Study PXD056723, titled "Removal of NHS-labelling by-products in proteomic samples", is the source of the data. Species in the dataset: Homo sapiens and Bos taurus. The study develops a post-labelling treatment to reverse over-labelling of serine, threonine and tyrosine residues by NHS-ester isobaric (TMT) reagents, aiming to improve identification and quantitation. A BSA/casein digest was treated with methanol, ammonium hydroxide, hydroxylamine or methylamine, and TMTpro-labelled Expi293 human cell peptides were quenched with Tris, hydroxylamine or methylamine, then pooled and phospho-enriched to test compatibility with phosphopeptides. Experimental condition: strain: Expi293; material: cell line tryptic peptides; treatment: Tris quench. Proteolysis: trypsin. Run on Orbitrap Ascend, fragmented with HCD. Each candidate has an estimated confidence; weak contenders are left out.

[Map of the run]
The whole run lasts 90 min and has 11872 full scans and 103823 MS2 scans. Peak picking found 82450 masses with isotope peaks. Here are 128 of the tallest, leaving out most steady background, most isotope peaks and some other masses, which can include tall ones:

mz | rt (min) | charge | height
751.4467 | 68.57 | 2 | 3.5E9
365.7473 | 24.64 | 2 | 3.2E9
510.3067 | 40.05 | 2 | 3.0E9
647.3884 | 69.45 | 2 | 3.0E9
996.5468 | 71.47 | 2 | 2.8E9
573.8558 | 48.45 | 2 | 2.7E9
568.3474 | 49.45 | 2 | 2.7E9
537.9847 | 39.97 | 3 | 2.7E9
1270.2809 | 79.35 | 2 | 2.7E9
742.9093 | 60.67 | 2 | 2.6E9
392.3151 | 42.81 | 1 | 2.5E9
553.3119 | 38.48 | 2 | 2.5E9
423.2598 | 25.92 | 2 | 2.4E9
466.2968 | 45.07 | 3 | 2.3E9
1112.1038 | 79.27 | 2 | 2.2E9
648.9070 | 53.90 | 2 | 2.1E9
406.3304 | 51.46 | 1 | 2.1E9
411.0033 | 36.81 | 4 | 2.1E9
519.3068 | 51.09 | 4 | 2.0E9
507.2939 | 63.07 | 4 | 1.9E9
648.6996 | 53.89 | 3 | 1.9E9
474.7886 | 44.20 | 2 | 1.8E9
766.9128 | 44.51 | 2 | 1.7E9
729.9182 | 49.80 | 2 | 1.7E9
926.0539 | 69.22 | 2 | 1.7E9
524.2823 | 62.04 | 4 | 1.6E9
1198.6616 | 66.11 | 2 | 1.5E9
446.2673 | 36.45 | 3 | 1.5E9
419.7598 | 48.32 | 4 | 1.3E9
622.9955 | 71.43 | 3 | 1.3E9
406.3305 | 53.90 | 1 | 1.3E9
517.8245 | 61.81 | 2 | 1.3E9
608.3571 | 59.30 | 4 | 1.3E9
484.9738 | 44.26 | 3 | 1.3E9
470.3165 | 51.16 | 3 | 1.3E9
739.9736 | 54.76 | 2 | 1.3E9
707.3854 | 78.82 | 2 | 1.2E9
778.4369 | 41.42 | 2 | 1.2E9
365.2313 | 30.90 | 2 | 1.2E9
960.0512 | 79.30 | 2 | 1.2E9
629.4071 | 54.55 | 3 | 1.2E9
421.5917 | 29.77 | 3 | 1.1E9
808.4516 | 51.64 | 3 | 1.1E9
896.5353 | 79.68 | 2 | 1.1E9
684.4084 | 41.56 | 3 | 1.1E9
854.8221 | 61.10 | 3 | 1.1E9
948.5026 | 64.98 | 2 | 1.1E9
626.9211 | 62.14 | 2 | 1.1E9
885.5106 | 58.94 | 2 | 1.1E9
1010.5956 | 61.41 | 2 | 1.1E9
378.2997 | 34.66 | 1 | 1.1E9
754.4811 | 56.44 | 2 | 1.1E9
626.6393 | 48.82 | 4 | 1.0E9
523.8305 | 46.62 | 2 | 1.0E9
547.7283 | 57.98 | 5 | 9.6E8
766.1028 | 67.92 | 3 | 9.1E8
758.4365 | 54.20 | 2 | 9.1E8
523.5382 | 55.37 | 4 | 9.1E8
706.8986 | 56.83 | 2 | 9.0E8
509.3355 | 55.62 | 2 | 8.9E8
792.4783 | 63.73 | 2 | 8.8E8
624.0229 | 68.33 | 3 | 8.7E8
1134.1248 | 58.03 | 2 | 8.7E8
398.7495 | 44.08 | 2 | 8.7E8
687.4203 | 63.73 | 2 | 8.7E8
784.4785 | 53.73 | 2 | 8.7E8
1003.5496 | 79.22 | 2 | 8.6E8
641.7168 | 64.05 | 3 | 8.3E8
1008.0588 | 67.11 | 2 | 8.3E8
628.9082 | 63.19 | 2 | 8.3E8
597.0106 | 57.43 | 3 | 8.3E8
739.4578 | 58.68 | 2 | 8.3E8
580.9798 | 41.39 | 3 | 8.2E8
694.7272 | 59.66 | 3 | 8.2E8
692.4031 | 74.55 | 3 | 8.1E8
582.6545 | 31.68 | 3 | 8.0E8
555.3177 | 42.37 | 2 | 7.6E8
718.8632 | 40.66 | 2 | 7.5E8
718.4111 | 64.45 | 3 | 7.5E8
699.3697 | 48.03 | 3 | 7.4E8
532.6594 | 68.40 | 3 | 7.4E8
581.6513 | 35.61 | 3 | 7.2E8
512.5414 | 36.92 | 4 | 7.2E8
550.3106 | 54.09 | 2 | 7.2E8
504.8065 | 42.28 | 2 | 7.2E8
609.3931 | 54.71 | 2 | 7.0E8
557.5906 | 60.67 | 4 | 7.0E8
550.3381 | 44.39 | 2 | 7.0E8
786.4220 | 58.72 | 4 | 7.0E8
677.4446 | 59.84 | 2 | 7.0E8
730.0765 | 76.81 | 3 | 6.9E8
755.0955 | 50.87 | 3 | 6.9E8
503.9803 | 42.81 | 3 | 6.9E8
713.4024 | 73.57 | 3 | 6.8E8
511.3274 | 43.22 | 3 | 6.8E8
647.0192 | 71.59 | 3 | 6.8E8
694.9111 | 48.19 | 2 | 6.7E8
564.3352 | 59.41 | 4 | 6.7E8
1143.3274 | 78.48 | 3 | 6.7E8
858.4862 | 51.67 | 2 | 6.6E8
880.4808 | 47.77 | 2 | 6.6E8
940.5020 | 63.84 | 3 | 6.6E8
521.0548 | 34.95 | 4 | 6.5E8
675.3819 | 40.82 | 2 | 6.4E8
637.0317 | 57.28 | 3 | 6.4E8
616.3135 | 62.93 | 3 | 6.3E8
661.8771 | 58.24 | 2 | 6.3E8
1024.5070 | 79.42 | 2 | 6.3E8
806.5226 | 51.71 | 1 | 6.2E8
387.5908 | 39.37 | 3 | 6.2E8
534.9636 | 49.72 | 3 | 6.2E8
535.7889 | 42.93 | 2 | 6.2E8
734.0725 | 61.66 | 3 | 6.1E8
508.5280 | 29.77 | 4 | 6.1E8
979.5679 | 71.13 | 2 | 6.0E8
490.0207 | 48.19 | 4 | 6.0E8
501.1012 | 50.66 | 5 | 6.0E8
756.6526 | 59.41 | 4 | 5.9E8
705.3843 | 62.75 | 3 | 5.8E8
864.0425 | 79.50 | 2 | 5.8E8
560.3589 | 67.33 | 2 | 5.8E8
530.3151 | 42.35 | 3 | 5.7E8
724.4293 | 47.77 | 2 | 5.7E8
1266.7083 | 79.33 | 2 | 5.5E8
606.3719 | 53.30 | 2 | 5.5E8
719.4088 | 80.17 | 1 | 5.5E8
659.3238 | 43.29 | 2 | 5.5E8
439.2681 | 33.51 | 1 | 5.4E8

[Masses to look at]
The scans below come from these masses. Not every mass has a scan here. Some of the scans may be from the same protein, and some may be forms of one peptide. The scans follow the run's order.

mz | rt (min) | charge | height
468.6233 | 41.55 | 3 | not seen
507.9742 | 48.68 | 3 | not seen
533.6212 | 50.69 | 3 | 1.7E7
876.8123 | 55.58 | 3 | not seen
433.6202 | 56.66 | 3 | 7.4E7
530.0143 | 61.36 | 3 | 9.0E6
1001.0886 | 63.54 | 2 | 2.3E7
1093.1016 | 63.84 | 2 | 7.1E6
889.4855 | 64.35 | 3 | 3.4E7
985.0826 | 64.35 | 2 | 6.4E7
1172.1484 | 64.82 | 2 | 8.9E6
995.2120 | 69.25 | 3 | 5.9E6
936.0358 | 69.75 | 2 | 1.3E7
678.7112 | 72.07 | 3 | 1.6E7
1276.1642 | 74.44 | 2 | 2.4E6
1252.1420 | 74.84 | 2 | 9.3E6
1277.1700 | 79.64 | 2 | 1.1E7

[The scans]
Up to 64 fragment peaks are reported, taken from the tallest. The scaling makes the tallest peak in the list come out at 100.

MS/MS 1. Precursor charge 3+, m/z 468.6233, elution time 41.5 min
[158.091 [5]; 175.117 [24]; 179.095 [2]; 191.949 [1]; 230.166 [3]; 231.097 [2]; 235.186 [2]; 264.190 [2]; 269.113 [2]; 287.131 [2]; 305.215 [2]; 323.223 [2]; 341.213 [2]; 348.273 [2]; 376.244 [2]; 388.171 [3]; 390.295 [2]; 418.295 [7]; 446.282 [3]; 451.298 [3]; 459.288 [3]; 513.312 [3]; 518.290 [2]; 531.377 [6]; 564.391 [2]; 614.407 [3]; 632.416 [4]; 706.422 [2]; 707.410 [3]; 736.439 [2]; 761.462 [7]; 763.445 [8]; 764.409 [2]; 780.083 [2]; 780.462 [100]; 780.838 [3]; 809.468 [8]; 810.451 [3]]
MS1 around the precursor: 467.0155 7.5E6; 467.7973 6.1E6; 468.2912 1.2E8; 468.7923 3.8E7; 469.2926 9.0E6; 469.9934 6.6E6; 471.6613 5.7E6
Match: unidentified

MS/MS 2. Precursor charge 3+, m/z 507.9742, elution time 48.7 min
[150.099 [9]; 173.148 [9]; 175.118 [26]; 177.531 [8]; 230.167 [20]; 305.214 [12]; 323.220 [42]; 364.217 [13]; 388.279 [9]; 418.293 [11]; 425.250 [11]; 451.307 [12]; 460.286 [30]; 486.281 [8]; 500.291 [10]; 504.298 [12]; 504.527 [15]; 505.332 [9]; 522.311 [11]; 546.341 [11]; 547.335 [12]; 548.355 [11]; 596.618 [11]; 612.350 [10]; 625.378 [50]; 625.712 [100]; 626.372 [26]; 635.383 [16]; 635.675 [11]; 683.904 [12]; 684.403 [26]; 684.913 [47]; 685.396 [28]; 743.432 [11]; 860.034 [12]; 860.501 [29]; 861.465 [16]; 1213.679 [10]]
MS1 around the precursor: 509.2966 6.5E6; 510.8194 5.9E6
Match: no confident match

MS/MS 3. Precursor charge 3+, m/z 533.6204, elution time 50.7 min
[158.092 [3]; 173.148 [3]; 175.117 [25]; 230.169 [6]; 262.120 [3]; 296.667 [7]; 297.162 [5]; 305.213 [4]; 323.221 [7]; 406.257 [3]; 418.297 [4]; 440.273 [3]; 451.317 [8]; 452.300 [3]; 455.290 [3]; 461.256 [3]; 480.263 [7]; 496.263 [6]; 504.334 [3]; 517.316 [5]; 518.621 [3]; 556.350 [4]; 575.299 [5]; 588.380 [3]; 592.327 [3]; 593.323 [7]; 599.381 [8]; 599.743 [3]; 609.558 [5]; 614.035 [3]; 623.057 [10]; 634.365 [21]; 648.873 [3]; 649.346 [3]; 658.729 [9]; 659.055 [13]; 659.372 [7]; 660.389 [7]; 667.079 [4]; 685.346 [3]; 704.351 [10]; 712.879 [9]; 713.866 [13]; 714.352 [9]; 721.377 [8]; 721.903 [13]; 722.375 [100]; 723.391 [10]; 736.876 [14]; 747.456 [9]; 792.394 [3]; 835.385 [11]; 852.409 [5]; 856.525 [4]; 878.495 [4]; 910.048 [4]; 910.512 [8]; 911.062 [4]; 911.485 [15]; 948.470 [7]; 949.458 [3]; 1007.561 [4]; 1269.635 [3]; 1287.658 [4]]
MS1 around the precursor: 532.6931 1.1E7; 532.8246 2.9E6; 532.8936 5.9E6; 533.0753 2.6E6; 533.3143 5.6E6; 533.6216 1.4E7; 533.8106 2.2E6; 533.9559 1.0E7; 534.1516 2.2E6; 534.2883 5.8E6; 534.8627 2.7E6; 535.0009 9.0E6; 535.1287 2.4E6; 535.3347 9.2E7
Match: [TMTpro]-TEVLMENFRR
ID confidence: 0.99
Peak identities:
[158.092 [3] = y1-NH3; 173.148 [3] = ?; 175.117 [25] = y1; 230.169 [6] = ?; 262.120 [3] = ?; 296.667 [7] = y4++; 297.162 [5] = ?; 305.213 [4] = whole tag; 323.221 [7] = ?; 406.257 [3] = b1; 418.297 [4] = ?; 440.273 [3] = ?; 451.317 [8] = ?; 452.300 [3] = ?; 455.290 [3] = ?; 461.256 [3] = y3-NH3; 480.263 [7] = ?; 496.263 [6] = ?; 504.334 [3] = ?; 517.316 [5] = ?; 518.621 [3] = ?; 556.350 [4] = ?; 575.299 [5] = y4-NH3; 588.380 [3] = ?; 592.327 [3] = y4; 593.323 [7] = ?; 599.381 [8] = ?; 599.743 [3] = ?; 609.558 [5] = ?; 614.035 [3] = ?; 623.057 [10] = ?; 634.365 [21] = b3; 648.873 [3] = ?; 649.346 [3] = ?; 658.729 [9] = ?; 659.055 [13] = ?; 659.372 [7] = ?; 660.389 [7] = ?; 667.079 [4] = ?; 685.346 [3] = ?; 704.351 [10] = y5-NH3; 712.879 [9] = b9++; 713.866 [13] = ?; 714.352 [9] = ?; 721.377 [8] = y5; 721.903 [13] = ?; 722.375 [100] = ?; 723.391 [10] = ?; 736.876 [14] = ?; 747.456 [9] = b4; 792.394 [3] = ?; 835.385 [11] = y6-NH3; 852.409 [5] = y6; 856.525 [4] = ?; 878.495 [4] = b5; 910.048 [4] = ?; 910.512 [8] = ?; 911.062 [4] = ?; 911.485 [15] = ?; 948.470 [7] = y7-NH3; 949.458 [3] = ?; 1007.561 [4] = ?; 1269.635 [3] = ?; 1287.658 [4] = ?]

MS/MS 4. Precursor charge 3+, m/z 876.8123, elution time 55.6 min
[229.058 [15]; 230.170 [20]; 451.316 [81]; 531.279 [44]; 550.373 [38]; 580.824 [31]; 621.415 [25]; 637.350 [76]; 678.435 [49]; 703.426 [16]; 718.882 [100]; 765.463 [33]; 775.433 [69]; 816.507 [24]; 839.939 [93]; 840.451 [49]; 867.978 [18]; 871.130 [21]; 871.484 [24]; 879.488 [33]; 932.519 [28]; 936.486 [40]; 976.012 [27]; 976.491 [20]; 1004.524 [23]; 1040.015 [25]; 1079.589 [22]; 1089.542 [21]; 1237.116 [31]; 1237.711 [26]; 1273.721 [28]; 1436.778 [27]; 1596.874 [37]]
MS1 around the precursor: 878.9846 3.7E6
Match: [TMTpro]-ERVEAGDVIYIEANSGAVK[TMTpro]
ID confidence: 0.99
Peak identities:
[229.058 [15] = ?; 230.170 [20] = ?; 451.316 [81] = y1; 531.279 [44] = b7++; 550.373 [38] = ?; 580.824 [31] = b8++; 621.415 [25] = y3; 637.350 [76] = b9++; 678.435 [49] = y4; 703.426 [16] = ?; 718.882 [100] = b10++; 765.463 [33] = y5; 775.433 [69] = b11++; 816.507 [24] = ?; 839.939 [93] = b12++; 840.451 [49] = ?; 867.978 [18] = ?; 871.130 [21] = p-NH3+++; 871.484 [24] = b5-H2O; 879.488 [33] = ?; 932.519 [28] = ?; 936.486 [40] = ?; 976.012 [27] = b15++; 976.491 [20] = ?; 1004.524 [23] = b16++; 1040.015 [25] = b17++; 1079.589 [22] = y8; 1089.542 [21] = ?; 1237.116 [31] = ?; 1237.711 [26] = ?; 1273.721 [28] = b9; 1436.778 [27] = b10; 1596.874 [37] = ?]

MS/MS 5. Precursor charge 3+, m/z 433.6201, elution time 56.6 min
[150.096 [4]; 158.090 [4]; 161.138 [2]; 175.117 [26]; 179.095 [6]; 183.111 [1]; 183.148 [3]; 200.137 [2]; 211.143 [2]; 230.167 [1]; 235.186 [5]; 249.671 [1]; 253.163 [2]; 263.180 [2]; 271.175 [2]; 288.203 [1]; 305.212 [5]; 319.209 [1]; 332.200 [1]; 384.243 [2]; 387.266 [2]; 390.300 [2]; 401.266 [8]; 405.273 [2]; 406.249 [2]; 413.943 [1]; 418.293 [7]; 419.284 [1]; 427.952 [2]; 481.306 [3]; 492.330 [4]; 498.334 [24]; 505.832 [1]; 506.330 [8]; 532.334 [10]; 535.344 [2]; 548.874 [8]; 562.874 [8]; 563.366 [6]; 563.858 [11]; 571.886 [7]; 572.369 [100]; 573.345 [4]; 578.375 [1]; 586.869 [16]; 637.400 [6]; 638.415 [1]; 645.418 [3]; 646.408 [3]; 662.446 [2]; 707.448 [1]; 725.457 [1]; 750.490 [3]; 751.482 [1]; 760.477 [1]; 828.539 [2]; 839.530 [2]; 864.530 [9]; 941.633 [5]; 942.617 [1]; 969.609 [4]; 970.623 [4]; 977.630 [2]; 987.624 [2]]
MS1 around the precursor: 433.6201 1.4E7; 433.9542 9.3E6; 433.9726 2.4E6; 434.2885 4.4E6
Match: [TMTpro]-LNIRPLLR
ID confidence: 0.99
Peak identities:
[150.096 [4] = ?; 158.090 [4] = y1-NH3; 161.138 [2] = ?; 175.117 [26] = y1; 179.095 [6] = ?; 183.111 [1] = ?; 183.148 [3] = ?; 200.137 [2] = ?; 211.143 [2] = ?; 230.167 [1] = ?; 235.186 [5] = ?; 249.671 [1] = y4++; 253.163 [2] = ?; 263.180 [2] = ?; 271.175 [2] = y2-NH3; 288.203 [1] = y2; 305.212 [5] = whole tag; 319.209 [1] = y5-NH3++; 332.200 [1] = ?; 384.243 [2] = ?; 387.266 [2] = ?; 390.300 [2] = a1; 401.266 [8] = b4++; 405.273 [2] = ?; 406.249 [2] = ?; 413.943 [1] = ?; 418.293 [7] = b1; 419.284 [1] = ?; 427.952 [2] = ?; 481.306 [3] = y4-NH3; 492.330 [4] = ?; 498.334 [24] = y4; 505.832 [1] = ?; 506.330 [8] = b6++; 532.334 [10] = b2; 535.344 [2] = ?; 548.874 [8] = ?; 562.874 [8] = b7++; 563.366 [6] = ?; 563.858 [11] = ?; 571.886 [7] = ?; 572.369 [100] = ?; 573.345 [4] = ?; 578.375 [1] = ?; 586.869 [16] = ?; 637.400 [6] = y5-NH3; 638.415 [1] = ?; 645.418 [3] = b3; 646.408 [3] = ?; 662.446 [2] = ?; 707.448 [1] = ?; 725.457 [1] = ?; 750.490 [3] = y6-NH3; 751.482 [1] = ?; 760.477 [1] = ?; 828.539 [2] = ?; 839.530 [2] = ?; 864.530 [9] = y7-NH3; 941.633 [5] = ?; 942.617 [1] = ?; 969.609 [4] = ?; 970.623 [4] = ?; 977.630 [2] = ?; 987.624 [2] = ?]

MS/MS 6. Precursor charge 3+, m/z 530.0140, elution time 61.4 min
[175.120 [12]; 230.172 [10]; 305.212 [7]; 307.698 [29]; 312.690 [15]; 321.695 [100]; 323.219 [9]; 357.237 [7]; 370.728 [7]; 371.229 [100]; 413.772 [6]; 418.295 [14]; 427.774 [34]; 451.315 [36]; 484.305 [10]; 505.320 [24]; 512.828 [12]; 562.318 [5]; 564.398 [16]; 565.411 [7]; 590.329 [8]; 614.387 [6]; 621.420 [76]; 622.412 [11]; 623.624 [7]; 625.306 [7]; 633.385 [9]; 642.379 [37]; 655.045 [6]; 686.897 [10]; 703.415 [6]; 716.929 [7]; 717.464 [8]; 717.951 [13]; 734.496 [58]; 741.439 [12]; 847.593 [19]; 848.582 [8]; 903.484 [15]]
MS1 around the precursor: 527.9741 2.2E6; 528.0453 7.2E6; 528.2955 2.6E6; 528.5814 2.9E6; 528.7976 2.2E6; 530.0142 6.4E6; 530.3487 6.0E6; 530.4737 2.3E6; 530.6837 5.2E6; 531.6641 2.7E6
Match: [TMTpro]-ISHVIIGLK[TMTpro]
ID confidence: 0.99
Peak identities:
[175.120 [12] = ?; 230.172 [10] = ?; 305.212 [7] = whole tag; 307.698 [29] = ?; 312.690 [15] = b3-H2O++; 321.695 [100] = b3++; 323.219 [9] = ?; 357.237 [7] = ?; 370.728 [7] = ?; 371.229 [100] = b4++; 413.772 [6] = ?; 418.295 [14] = b1; 427.774 [34] = b5++; 451.315 [36] = y1; 484.305 [10] = ?; 505.320 [24] = ?; 512.828 [12] = b7++; 562.318 [5] = ?; 564.398 [16] = y2; 565.411 [7] = ?; 590.329 [8] = ?; 614.387 [6] = a3; 621.420 [76] = y3; 622.412 [11] = ?; 623.624 [7] = ?; 625.306 [7] = ?; 633.385 [9] = ?; 642.379 [37] = b3; 655.045 [6] = ?; 686.897 [10] = ?; 703.415 [6] = ?; 716.929 [7] = ?; 717.464 [8] = ?; 717.951 [13] = ?; 734.496 [58] = y4; 741.439 [12] = ?; 847.593 [19] = y5; 848.582 [8] = ?; 903.484 [15] = ?]

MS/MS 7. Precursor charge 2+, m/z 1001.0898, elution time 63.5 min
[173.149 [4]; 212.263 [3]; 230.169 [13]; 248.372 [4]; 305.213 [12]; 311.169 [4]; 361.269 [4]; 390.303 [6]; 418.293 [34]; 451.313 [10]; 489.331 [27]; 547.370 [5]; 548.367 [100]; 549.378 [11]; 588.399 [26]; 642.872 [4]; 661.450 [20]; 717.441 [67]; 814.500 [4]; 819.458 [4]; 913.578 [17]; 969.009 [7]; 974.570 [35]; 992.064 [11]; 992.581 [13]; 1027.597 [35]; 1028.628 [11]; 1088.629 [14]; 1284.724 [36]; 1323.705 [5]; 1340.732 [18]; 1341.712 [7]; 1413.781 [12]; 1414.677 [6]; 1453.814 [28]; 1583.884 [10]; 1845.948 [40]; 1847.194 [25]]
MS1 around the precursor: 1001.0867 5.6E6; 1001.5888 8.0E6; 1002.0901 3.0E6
Match: [TMTpro]-IAVEPVNPSELPK[TMTpro]
ID confidence: 0.99
Peak identities:
[173.149 [4] = ?; 212.263 [3] = ?; 230.169 [13] = ?; 248.372 [4] = ?; 305.213 [12] = whole tag; 311.169 [4] = PVN internal; 361.269 [4] = ?; 390.303 [6] = a1; 418.293 [34] = b1; 451.313 [10] = y1; 489.331 [27] = b2; 547.370 [5] = ?; 548.367 [100] = y2; 549.378 [11] = ?; 588.399 [26] = b3; 642.872 [4] = y9++; 661.450 [20] = y3; 717.441 [67] = b4; 814.500 [4] = b5; 819.458 [4] = ?; 913.578 [17] = b6; 969.009 [7] = ?; 974.570 [35] = y6; 992.064 [11] = p-H2O++; 992.581 [13] = p-NH3++; 1027.597 [35] = b7; 1028.628 [11] = ?; 1088.629 [14] = y7; 1284.724 [36] = y9; 1323.705 [5] = b10-NH3; 1340.732 [18] = b10; 1341.712 [7] = ?; 1413.781 [12] = y10; 1414.677 [6] = ?; 1453.814 [28] = b11; 1583.884 [10] = y12; 1845.948 [40] = ?; 1847.194 [25] = ?]

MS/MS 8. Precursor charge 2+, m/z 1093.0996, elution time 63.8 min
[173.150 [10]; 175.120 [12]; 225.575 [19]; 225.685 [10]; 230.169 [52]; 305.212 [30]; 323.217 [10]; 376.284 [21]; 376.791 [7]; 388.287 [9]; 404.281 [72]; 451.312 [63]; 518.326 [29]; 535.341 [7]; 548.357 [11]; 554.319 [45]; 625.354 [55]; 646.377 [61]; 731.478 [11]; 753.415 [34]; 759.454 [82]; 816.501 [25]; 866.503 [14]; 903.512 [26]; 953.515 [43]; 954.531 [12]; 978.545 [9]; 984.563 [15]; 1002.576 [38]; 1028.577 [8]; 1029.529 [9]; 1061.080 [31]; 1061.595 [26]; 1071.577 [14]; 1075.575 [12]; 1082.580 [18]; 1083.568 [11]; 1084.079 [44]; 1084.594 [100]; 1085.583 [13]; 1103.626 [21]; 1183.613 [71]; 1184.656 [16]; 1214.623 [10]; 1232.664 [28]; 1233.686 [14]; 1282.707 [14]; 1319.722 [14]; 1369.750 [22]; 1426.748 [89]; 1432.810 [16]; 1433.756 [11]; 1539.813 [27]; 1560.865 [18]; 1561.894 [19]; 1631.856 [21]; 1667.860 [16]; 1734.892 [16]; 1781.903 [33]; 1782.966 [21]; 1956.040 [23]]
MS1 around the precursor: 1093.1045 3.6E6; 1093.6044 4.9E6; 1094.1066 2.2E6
Match: [TMTpro]-VNQIGSVTESLQACK[TMTpro]
ID confidence: 0.98
Peak identities:
[173.150 [10] = ?; 175.120 [12] = ?; 225.575 [19] = ?; 225.685 [10] = ?; 230.169 [52] = ?; 305.212 [30] = whole tag; 323.217 [10] = ?; 376.284 [21] = a1; 376.791 [7] = ?; 388.287 [9] = ?; 404.281 [72] = b1; 451.312 [63] = y1; 518.326 [29] = b2; 535.341 [7] = ?; 548.357 [11] = ?; 554.319 [45] = y2; 625.354 [55] = y3; 646.377 [61] = b3; 731.478 [11] = ?; 753.415 [34] = y4; 759.454 [82] = b4; 816.501 [25] = b5; 866.503 [14] = y5; 903.512 [26] = b6; 953.515 [43] = y6; 954.531 [12] = ?; 978.545 [9] = ?; 984.563 [15] = b7-H2O; 1002.576 [38] = b7; 1028.577 [8] = ?; 1029.529 [9] = ?; 1061.080 [31] = ?; 1061.595 [26] = ?; 1071.577 [14] = ?; 1075.575 [12] = ?; 1082.580 [18] = y7; 1083.568 [11] = ?; 1084.079 [44] = p-H2O++; 1084.594 [100] = p-NH3++; 1085.583 [13] = ?; 1103.626 [21] = b8; 1183.613 [71] = y8; 1184.656 [16] = ?; 1214.623 [10] = ?; 1232.664 [28] = b9; 1233.686 [14] = ?; 1282.707 [14] = y9; 1319.722 [14] = b10; 1369.750 [22] = y10; 1426.748 [89] = y11; 1432.810 [16] = b11; 1433.756 [11] = ?; 1539.813 [27] = y12; 1560.865 [18] = b12; 1561.894 [19] = ?; 1631.856 [21] = b13; 1667.860 [16] = y13; 1734.892 [16] = b14; 1781.903 [33] = y14; 1782.966 [21] = ?; 1956.040 [23] = ?]

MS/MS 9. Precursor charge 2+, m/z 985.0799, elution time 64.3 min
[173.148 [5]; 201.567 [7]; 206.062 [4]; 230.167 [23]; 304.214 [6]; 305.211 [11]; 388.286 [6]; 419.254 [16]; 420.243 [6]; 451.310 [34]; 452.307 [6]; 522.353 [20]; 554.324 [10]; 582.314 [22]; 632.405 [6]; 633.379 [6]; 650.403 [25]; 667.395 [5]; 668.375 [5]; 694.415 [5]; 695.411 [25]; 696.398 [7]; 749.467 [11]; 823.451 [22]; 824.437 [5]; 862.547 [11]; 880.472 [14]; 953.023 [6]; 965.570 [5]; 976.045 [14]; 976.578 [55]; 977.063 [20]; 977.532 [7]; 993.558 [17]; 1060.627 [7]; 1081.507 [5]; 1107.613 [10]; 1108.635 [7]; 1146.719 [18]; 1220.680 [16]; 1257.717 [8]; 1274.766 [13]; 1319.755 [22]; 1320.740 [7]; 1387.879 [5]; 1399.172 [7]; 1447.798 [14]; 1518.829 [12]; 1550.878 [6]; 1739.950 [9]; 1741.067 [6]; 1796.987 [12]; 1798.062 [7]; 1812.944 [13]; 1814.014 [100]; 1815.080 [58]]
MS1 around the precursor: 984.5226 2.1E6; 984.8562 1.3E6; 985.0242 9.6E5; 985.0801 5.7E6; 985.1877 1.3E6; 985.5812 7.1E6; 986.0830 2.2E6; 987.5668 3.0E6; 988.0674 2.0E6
Match: [TMTpro]-NYIQGINLVQAK[TMTpro]
ID confidence: 0.99
Peak identities:
[173.148 [5] = ?; 201.567 [7] = ?; 206.062 [4] = ?; 230.167 [23] = ?; 304.214 [6] = ?; 305.211 [11] = whole tag; 388.286 [6] = ?; 419.254 [16] = b1; 420.243 [6] = ?; 451.310 [34] = y1; 452.307 [6] = ?; 522.353 [20] = y2; 554.324 [10] = a2; 582.314 [22] = b2; 632.405 [6] = ?; 633.379 [6] = y3-NH3; 650.403 [25] = y3; 667.395 [5] = a3; 668.375 [5] = ?; 694.415 [5] = y10++; 695.411 [25] = b3; 696.398 [7] = ?; 749.467 [11] = y4; 823.451 [22] = b4; 824.437 [5] = ?; 862.547 [11] = y5; 880.472 [14] = b5; 953.023 [6] = ?; 965.570 [5] = a6; 976.045 [14] = ?; 976.578 [55] = p-NH3++; 977.063 [20] = ?; 977.532 [7] = ?; 993.558 [17] = b6; 1060.627 [7] = ?; 1081.507 [5] = ?; 1107.613 [10] = b7; 1108.635 [7] = ?; 1146.719 [18] = y8; 1220.680 [16] = b8; 1257.717 [8] = y9-NH3; 1274.766 [13] = y9; 1319.755 [22] = b9; 1320.740 [7] = ?; 1387.879 [5] = y10; 1399.172 [7] = ?; 1447.798 [14] = b10; 1518.829 [12] = b11; 1550.878 [6] = y11; 1739.950 [9] = ?; 1741.067 [6] = ?; 1796.987 [12] = ?; 1798.062 [7] = ?; 1812.944 [13] = ?; 1814.014 [100] = ?; 1815.080 [58] = ?]

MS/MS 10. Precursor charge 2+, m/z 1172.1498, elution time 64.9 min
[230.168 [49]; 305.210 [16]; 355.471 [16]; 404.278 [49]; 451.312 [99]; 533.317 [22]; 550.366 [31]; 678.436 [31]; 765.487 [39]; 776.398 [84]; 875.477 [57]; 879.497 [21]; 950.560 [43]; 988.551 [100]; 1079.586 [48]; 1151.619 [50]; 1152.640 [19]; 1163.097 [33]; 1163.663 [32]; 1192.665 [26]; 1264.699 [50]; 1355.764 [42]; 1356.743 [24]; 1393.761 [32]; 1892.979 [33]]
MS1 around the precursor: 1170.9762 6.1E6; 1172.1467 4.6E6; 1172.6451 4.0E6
Against scan 4, this peptide measures about 285.13 Da lighter. The peaks in common include scan 4's y1, y4 and y8.
Match: [TMTpro]-VEAGDVIYIEANSGAVK[TMTpro]
ID confidence: 0.99
Peak identities:
[230.168 [49] = ?; 305.210 [16] = whole tag; 355.471 [16] = ?; 404.278 [49] = b1; 451.312 [99] = y1; 533.317 [22] = b2; 550.366 [31] = ?; 678.436 [31] = y4; 765.487 [39] = y5; 776.398 [84] = b5; 875.477 [57] = b6; 879.497 [21] = y6; 950.560 [43] = y7; 988.551 [100] = b7; 1079.586 [48] = y8; 1151.619 [50] = b8; 1152.640 [19] = ?; 1163.097 [33] = ?; 1163.663 [32] = p-NH3++; 1192.665 [26] = y9; 1264.699 [50] = b9; 1355.764 [42] = y10; 1356.743 [24] = ?; 1393.761 [32] = b10; 1892.979 [33] = b16]

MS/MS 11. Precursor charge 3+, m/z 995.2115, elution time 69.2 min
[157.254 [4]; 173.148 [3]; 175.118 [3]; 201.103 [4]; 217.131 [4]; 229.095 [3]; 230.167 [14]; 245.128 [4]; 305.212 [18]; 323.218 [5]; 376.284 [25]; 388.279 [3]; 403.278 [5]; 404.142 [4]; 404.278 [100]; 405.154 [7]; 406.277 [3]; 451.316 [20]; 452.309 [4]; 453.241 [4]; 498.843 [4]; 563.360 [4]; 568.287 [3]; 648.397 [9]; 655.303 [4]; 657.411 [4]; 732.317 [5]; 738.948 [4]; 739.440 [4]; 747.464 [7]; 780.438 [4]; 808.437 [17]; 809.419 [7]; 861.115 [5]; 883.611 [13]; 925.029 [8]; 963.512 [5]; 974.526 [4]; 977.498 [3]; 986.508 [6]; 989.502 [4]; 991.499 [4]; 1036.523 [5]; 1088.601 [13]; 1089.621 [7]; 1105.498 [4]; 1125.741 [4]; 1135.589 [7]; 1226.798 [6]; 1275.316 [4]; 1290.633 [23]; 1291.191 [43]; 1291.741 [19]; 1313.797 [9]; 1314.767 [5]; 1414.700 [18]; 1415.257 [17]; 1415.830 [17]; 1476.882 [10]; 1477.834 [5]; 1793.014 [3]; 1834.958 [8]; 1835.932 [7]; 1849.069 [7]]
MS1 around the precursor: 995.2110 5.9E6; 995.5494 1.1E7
Match: [TMTpro]-VPFC[Carbamidomethyl]PMVGSEVYSTEIK[TMTpro]K[TMTpro]
ID confidence: 0.99
Peak identities:
[157.254 [4] = ?; 173.148 [3] = ?; 175.118 [3] = ?; 201.103 [4] = ?; 217.131 [4] = PF-CO internal; 229.095 [3] = ?; 230.167 [14] = ?; 245.128 [4] = PF internal; 305.212 [18] = whole tag; 323.218 [5] = ?; 376.284 [25] = a1; 388.279 [3] = ?; 403.278 [5] = ?; 404.142 [4] = ?; 404.278 [100] = b1; 405.154 [7] = PFC[Carbamidomethyl] internal; 406.277 [3] = ?; 451.316 [20] = y1; 452.309 [4] = ?; 453.241 [4] = ?; 498.843 [4] = ?; 563.360 [4] = ?; 568.287 [3] = ?; 648.397 [9] = b3; 655.303 [4] = ?; 657.411 [4] = y6++; 732.317 [5] = PFC[Carbamidomethyl]PMV internal; 738.948 [4] = y7++; 739.440 [4] = ?; 747.464 [7] = ?; 780.438 [4] = a4; 808.437 [17] = b4; 809.419 [7] = ?; 861.115 [5] = ?; 883.611 [13] = y2; 925.029 [8] = y11++; 963.512 [5] = ?; 974.526 [4] = ?; 977.498 [3] = ?; 986.508 [6] = ?; 989.502 [4] = ?; 991.499 [4] = ?; 1036.523 [5] = b6; 1088.601 [13] = y14++; 1089.621 [7] = ?; 1105.498 [4] = ?; 1125.741 [4] = y4; 1135.589 [7] = b7; 1226.798 [6] = y5; 1275.316 [4] = ?; 1290.633 [23] = ?; 1291.191 [43] = ?; 1291.741 [19] = ?; 1313.797 [9] = y6; 1314.767 [5] = ?; 1414.700 [18] = ?; 1415.257 [17] = ?; 1415.830 [17] = ?; 1476.882 [10] = y7; 1477.834 [5] = ?; 1793.014 [3] = ?; 1834.958 [8] = ?; 1835.932 [7] = ?; 1849.069 [7] = y11]

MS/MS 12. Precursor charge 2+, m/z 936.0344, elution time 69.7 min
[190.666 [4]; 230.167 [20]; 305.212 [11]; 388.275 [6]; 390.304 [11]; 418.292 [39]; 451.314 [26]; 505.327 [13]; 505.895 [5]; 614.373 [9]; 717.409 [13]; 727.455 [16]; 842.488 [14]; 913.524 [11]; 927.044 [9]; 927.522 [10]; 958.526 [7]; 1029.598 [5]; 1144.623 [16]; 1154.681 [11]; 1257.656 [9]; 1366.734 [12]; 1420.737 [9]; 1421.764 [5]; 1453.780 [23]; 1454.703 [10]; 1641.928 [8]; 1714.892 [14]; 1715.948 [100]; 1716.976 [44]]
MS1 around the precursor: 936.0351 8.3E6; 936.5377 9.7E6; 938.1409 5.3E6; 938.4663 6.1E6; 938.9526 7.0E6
Match: [TMTpro]-ISPDQLADLYK[TMTpro]
ID confidence: 0.99
Peak identities:
[190.666 [4] = ?; 230.167 [20] = ?; 305.212 [11] = whole tag; 388.275 [6] = ?; 390.304 [11] = a1; 418.292 [39] = b1; 451.314 [26] = y1; 505.327 [13] = b2; 505.895 [5] = ?; 614.373 [9] = y2; 717.409 [13] = b4; 727.455 [16] = y3; 842.488 [14] = y4; 913.524 [11] = y5; 927.044 [9] = p-H2O++; 927.522 [10] = p-NH3++; 958.526 [7] = ?; 1029.598 [5] = b7; 1144.623 [16] = b8; 1154.681 [11] = y7; 1257.656 [9] = ?; 1366.734 [12] = y9; 1420.737 [9] = b10; 1421.764 [5] = ?; 1453.780 [23] = y10; 1454.703 [10] = ?; 1641.928 [8] = ?; 1714.892 [14] = ?; 1715.948 [100] = ?; 1716.976 [44] = ?]

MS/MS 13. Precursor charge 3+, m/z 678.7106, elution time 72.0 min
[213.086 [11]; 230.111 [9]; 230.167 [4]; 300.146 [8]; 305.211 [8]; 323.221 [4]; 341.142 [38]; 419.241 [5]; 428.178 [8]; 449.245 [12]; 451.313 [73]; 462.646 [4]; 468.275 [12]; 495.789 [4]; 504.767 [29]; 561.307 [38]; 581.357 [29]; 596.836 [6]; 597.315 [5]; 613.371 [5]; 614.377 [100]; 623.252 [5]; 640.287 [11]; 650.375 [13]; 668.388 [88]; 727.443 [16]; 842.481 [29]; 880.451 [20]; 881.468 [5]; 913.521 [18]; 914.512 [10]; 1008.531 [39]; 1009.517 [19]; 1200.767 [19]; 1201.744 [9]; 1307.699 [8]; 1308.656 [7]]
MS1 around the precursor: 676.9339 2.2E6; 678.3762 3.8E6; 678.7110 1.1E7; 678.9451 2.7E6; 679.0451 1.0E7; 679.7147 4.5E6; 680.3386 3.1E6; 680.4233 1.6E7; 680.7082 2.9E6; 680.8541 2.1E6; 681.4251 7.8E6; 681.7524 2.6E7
Compared with scan 12, the neutral mass is about 163.06 Da heavier. Shared peaks include that scan's y1, y2, y4 and y5. Shifted by that mass: that scan's b1 to 581.357 (b2 here), b2 to 668.388 (b3 here), b4 to 880.451 (b5 here).
Match: [TMTpro]-YISPDQLADLYK[TMTpro]
ID confidence: 0.99
Peak identities:
[213.086 [11] = PD internal; 230.111 [9] = ?; 230.167 [4] = ?; 300.146 [8] = ?; 305.211 [8] = whole tag; 323.221 [4] = ?; 341.142 [38] = PDQ internal; 419.241 [5] = ?; 428.178 [8] = ?; 449.245 [12] = ?; 451.313 [73] = y1; 462.646 [4] = ?; 468.275 [12] = b1; 495.789 [4] = ?; 504.767 [29] = ?; 561.307 [38] = ?; 581.357 [29] = b2; 596.836 [6] = ?; 597.315 [5] = ?; 613.371 [5] = ?; 614.377 [100] = y2; 623.252 [5] = ?; 640.287 [11] = PDQLAD internal; 650.375 [13] = b3-H2O; 668.388 [88] = b3; 727.443 [16] = ?; 842.481 [29] = y4; 880.451 [20] = b5; 881.468 [5] = ?; 913.521 [18] = y5; 914.512 [10] = ?; 1008.531 [39] = b6; 1009.517 [19] = ?; 1200.767 [19] = ?; 1201.744 [9] = ?; 1307.699 [8] = ?; 1308.656 [7] = ?]

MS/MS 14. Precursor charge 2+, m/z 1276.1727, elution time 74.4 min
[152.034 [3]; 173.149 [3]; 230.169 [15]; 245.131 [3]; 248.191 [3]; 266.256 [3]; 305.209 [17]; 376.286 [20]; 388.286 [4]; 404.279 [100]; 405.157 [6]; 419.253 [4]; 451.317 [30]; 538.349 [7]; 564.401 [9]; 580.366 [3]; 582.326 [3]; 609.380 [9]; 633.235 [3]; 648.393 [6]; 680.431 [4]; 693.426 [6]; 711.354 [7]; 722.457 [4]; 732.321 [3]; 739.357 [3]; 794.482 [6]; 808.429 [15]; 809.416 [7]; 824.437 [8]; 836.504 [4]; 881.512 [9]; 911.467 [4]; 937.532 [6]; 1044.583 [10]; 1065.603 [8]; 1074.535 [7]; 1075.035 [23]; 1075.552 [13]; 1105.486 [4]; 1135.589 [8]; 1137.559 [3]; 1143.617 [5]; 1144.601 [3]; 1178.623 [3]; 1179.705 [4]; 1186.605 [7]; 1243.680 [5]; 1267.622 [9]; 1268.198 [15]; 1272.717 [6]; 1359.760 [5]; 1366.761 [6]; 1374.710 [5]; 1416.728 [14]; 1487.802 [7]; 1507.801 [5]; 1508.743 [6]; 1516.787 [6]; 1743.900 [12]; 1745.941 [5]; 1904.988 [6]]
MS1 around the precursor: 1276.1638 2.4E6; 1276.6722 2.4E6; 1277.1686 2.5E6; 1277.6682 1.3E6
Relative to scan 11, this peptide measures about 432.28 Da lighter. The peaks in common include that scan's b1, b3, b4, b7 and y1. Shifted by that mass: scan 11's y6 to 881.512 (y5 here), y7 to 1044.583 (y6 here).
Match: [TMTpro]-VPFC[Carbamidomethyl]PMVGSEVYSTEIK[TMTpro]
ID confidence: 0.99
Peak identities:
[152.034 [3] = ?; 173.149 [3] = ?; 230.169 [15] = ?; 245.131 [3] = ?; 248.191 [3] = ?; 266.256 [3] = ?; 305.209 [17] = whole tag; 376.286 [20] = a1; 388.286 [4] = ?; 404.279 [100] = b1; 405.157 [6] = PFC[Carbamidomethyl] internal; 419.253 [4] = ?; 451.317 [30] = y1; 538.349 [7] = ?; 564.401 [9] = y2; 580.366 [3] = ?; 582.326 [3] = ?; 609.380 [9] = ?; 633.235 [3] = ?; 648.393 [6] = b3; 680.431 [4] = ?; 693.426 [6] = ?; 711.354 [7] = ?; 722.457 [4] = ?; 732.321 [3] = PFC[Carbamidomethyl]PMV internal; 739.357 [3] = ?; 794.482 [6] = y4; 808.429 [15] = b4; 809.416 [7] = ?; 824.437 [8] = ?; 836.504 [4] = ?; 881.512 [9] = y5; 911.467 [4] = ?; 937.532 [6] = ?; 1044.583 [10] = y6; 1065.603 [8] = ?; 1074.535 [7] = y16++; 1075.035 [23] = ?; 1075.552 [13] = ?; 1105.486 [4] = ?; 1135.589 [8] = b7; 1137.559 [3] = ?; 1143.617 [5] = ?; 1144.601 [3] = ?; 1178.623 [3] = ?; 1179.705 [4] = ?; 1186.605 [7] = ?; 1243.680 [5] = ?; 1267.622 [9] = ?; 1268.198 [15] = ?; 1272.717 [6] = y8; 1359.760 [5] = ?; 1366.761 [6] = ?; 1374.710 [5] = ?; 1416.728 [14] = y10; 1487.802 [7] = ?; 1507.801 [5] = ?; 1508.743 [6] = ?; 1516.787 [6] = ?; 1743.900 [12] = y13; 1745.941 [5] = ?; 1904.988 [6] = ?]

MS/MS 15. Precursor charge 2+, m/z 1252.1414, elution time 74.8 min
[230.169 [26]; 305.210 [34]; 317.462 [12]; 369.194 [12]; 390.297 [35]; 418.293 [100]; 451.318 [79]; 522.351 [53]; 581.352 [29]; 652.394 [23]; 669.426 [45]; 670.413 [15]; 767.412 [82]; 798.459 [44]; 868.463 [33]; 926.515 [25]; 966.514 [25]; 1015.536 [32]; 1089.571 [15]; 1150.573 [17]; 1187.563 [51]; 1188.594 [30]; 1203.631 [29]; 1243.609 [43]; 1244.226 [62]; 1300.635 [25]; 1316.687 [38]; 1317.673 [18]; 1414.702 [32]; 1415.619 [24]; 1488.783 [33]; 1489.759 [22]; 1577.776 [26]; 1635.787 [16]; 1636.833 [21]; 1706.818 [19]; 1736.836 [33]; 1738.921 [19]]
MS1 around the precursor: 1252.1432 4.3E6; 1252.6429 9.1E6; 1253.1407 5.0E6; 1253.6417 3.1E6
Match: [TMTpro]-IYADTFGDINYQEFAK[TMTpro]
ID confidence: 0.99
Peak identities:
[230.169 [26] = ?; 305.210 [34] = whole tag; 317.462 [12] = ?; 369.194 [12] = ?; 390.297 [35] = a1; 418.293 [100] = b1; 451.318 [79] = y1; 522.351 [53] = y2; 581.352 [29] = b2; 652.394 [23] = b3; 669.426 [45] = y3; 670.413 [15] = ?; 767.412 [82] = b4; 798.459 [44] = y4; 868.463 [33] = b5; 926.515 [25] = y5; 966.514 [25] = ?; 1015.536 [32] = b6; 1089.571 [15] = y6; 1150.573 [17] = ?; 1187.563 [51] = b8; 1188.594 [30] = ?; 1203.631 [29] = y7; 1243.609 [43] = p-NH3++; 1244.226 [62] = ?; 1300.635 [25] = b9; 1316.687 [38] = y8; 1317.673 [18] = ?; 1414.702 [32] = b10; 1415.619 [24] = ?; 1488.783 [33] = y10; 1489.759 [22] = ?; 1577.776 [26] = b11; 1635.787 [16] = y11; 1636.833 [21] = ?; 1706.818 [19] = ?; 1736.836 [33] = y12; 1738.921 [19] = ?]

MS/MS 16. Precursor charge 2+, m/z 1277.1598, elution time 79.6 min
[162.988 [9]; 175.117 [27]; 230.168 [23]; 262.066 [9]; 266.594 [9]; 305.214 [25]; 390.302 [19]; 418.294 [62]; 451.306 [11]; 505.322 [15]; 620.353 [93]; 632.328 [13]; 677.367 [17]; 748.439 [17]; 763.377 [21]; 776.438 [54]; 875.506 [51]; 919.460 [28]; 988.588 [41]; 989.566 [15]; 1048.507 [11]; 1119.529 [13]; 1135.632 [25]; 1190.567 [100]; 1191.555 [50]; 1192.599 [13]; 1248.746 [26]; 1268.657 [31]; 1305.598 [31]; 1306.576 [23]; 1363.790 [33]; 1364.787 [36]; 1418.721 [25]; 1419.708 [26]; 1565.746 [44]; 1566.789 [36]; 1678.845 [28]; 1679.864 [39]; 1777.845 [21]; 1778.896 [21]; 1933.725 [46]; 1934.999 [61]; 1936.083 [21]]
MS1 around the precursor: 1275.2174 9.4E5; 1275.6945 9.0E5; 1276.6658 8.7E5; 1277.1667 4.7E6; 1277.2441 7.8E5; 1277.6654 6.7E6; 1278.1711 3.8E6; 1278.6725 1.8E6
Match: [TMTpro]-ISDGVVLFIDAAEGVMLNTER
ID confidence: 0.90
Peak identities:
[162.988 [9] = ?; 175.117 [27] = y1; 230.168 [23] = ?; 262.066 [9] = ?; 266.594 [9] = ?; 305.214 [25] = whole tag; 390.302 [19] = a1; 418.294 [62] = b1; 451.306 [11] = ?; 505.322 [15] = b2; 620.353 [93] = b3; 632.328 [13] = y5; 677.367 [17] = b4; 748.439 [17] = ?; 763.377 [21] = y6; 776.438 [54] = b5; 875.506 [51] = b6; 919.460 [28] = y8; 988.588 [41] = b7; 989.566 [15] = ?; 1048.507 [11] = y9; 1119.529 [13] = y10; 1135.632 [25] = ?; 1190.567 [100] = y11; 1191.555 [50] = ?; 1192.599 [13] = ?; 1248.746 [26] = b9; 1268.657 [31] = p-NH3++; 1305.598 [31] = y12; 1306.576 [23] = ?; 1363.790 [33] = b10; 1364.787 [36] = b10 isotope; 1418.721 [25] = ?; 1419.708 [26] = ?; 1565.746 [44] = y14; 1566.789 [36] = ?; 1678.845 [28] = y15; 1679.864 [39] = ?; 1777.845 [21] = ?; 1778.896 [21] = ?; 1933.725 [46] = ?; 1934.999 [61] = ?; 1936.083 [21] = ?]

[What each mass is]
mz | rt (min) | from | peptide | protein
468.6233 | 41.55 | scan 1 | unassigned | -
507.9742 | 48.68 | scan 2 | unassigned | -
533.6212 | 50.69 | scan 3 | [TMTpro]-TEVLMENFRR | RUVBL1
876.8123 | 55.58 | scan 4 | [TMTpro]-ERVEAGDVIYIEANSGAVK[TMTpro] | RUVBL1
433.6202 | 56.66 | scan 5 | [TMTpro]-LNIRPLLR | EFTUD2
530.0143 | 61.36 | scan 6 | [TMTpro]-ISHVIIGLK[TMTpro] | RUVBL1
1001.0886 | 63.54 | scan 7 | [TMTpro]-IAVEPVNPSELPK[TMTpro] | EFTUD2
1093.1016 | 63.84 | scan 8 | [TMTpro]-VNQIGSVTESLQACK[TMTpro] | ENO1 (or a close relative)
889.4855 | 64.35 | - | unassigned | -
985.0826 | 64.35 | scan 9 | [TMTpro]-NYIQGINLVQAK[TMTpro] | MRPL12
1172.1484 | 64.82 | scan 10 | [TMTpro]-VEAGDVIYIEANSGAVK[TMTpro] | RUVBL1
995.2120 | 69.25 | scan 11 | [TMTpro]-VPFC[Carbamidomethyl]PMVGSEVYSTEIK[TMTpro]K[TMTpro] | RUVBL1
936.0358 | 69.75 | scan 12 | [TMTpro]-ISPDQLADLYK[TMTpro] | ENO1
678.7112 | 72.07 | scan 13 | [TMTpro]-YISPDQLADLYK[TMTpro] | ENO1
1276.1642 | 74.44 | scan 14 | [TMTpro]-VPFC[Carbamidomethyl]PMVGSEVYSTEIK[TMTpro] | RUVBL1
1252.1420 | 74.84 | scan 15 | [TMTpro]-IYADTFGDINYQEFAK[TMTpro] | EFTUD2
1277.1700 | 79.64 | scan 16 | [TMTpro]-ISDGVVLFIDAAEGVMLNTER | EFTUD2

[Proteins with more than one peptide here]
- Scans 3, 4, 6, 10, 11 and 14: 6 peptides of RuvB-like 1 (RUVBL1, Q9Y265). These scans cover residues 91-118, 154-162 and 183-201 of its 456 residues.
- Scans 5, 7, 15 and 16: 4 peptides of 116 kDa U5 small nuclear ribonucleoprotein component (EFTUD2, Q15029). These scans cover residues 221-241, 326-341, 410-417 and 590-602 of its 972 residues.
- Scans 8, 12 and 13: 3 peptides of Alpha-enolase (ENO1, P06733). These scans cover residues 270-281 and 344-358 of its 434 residues. 1 of the peptides could also come from a close relative.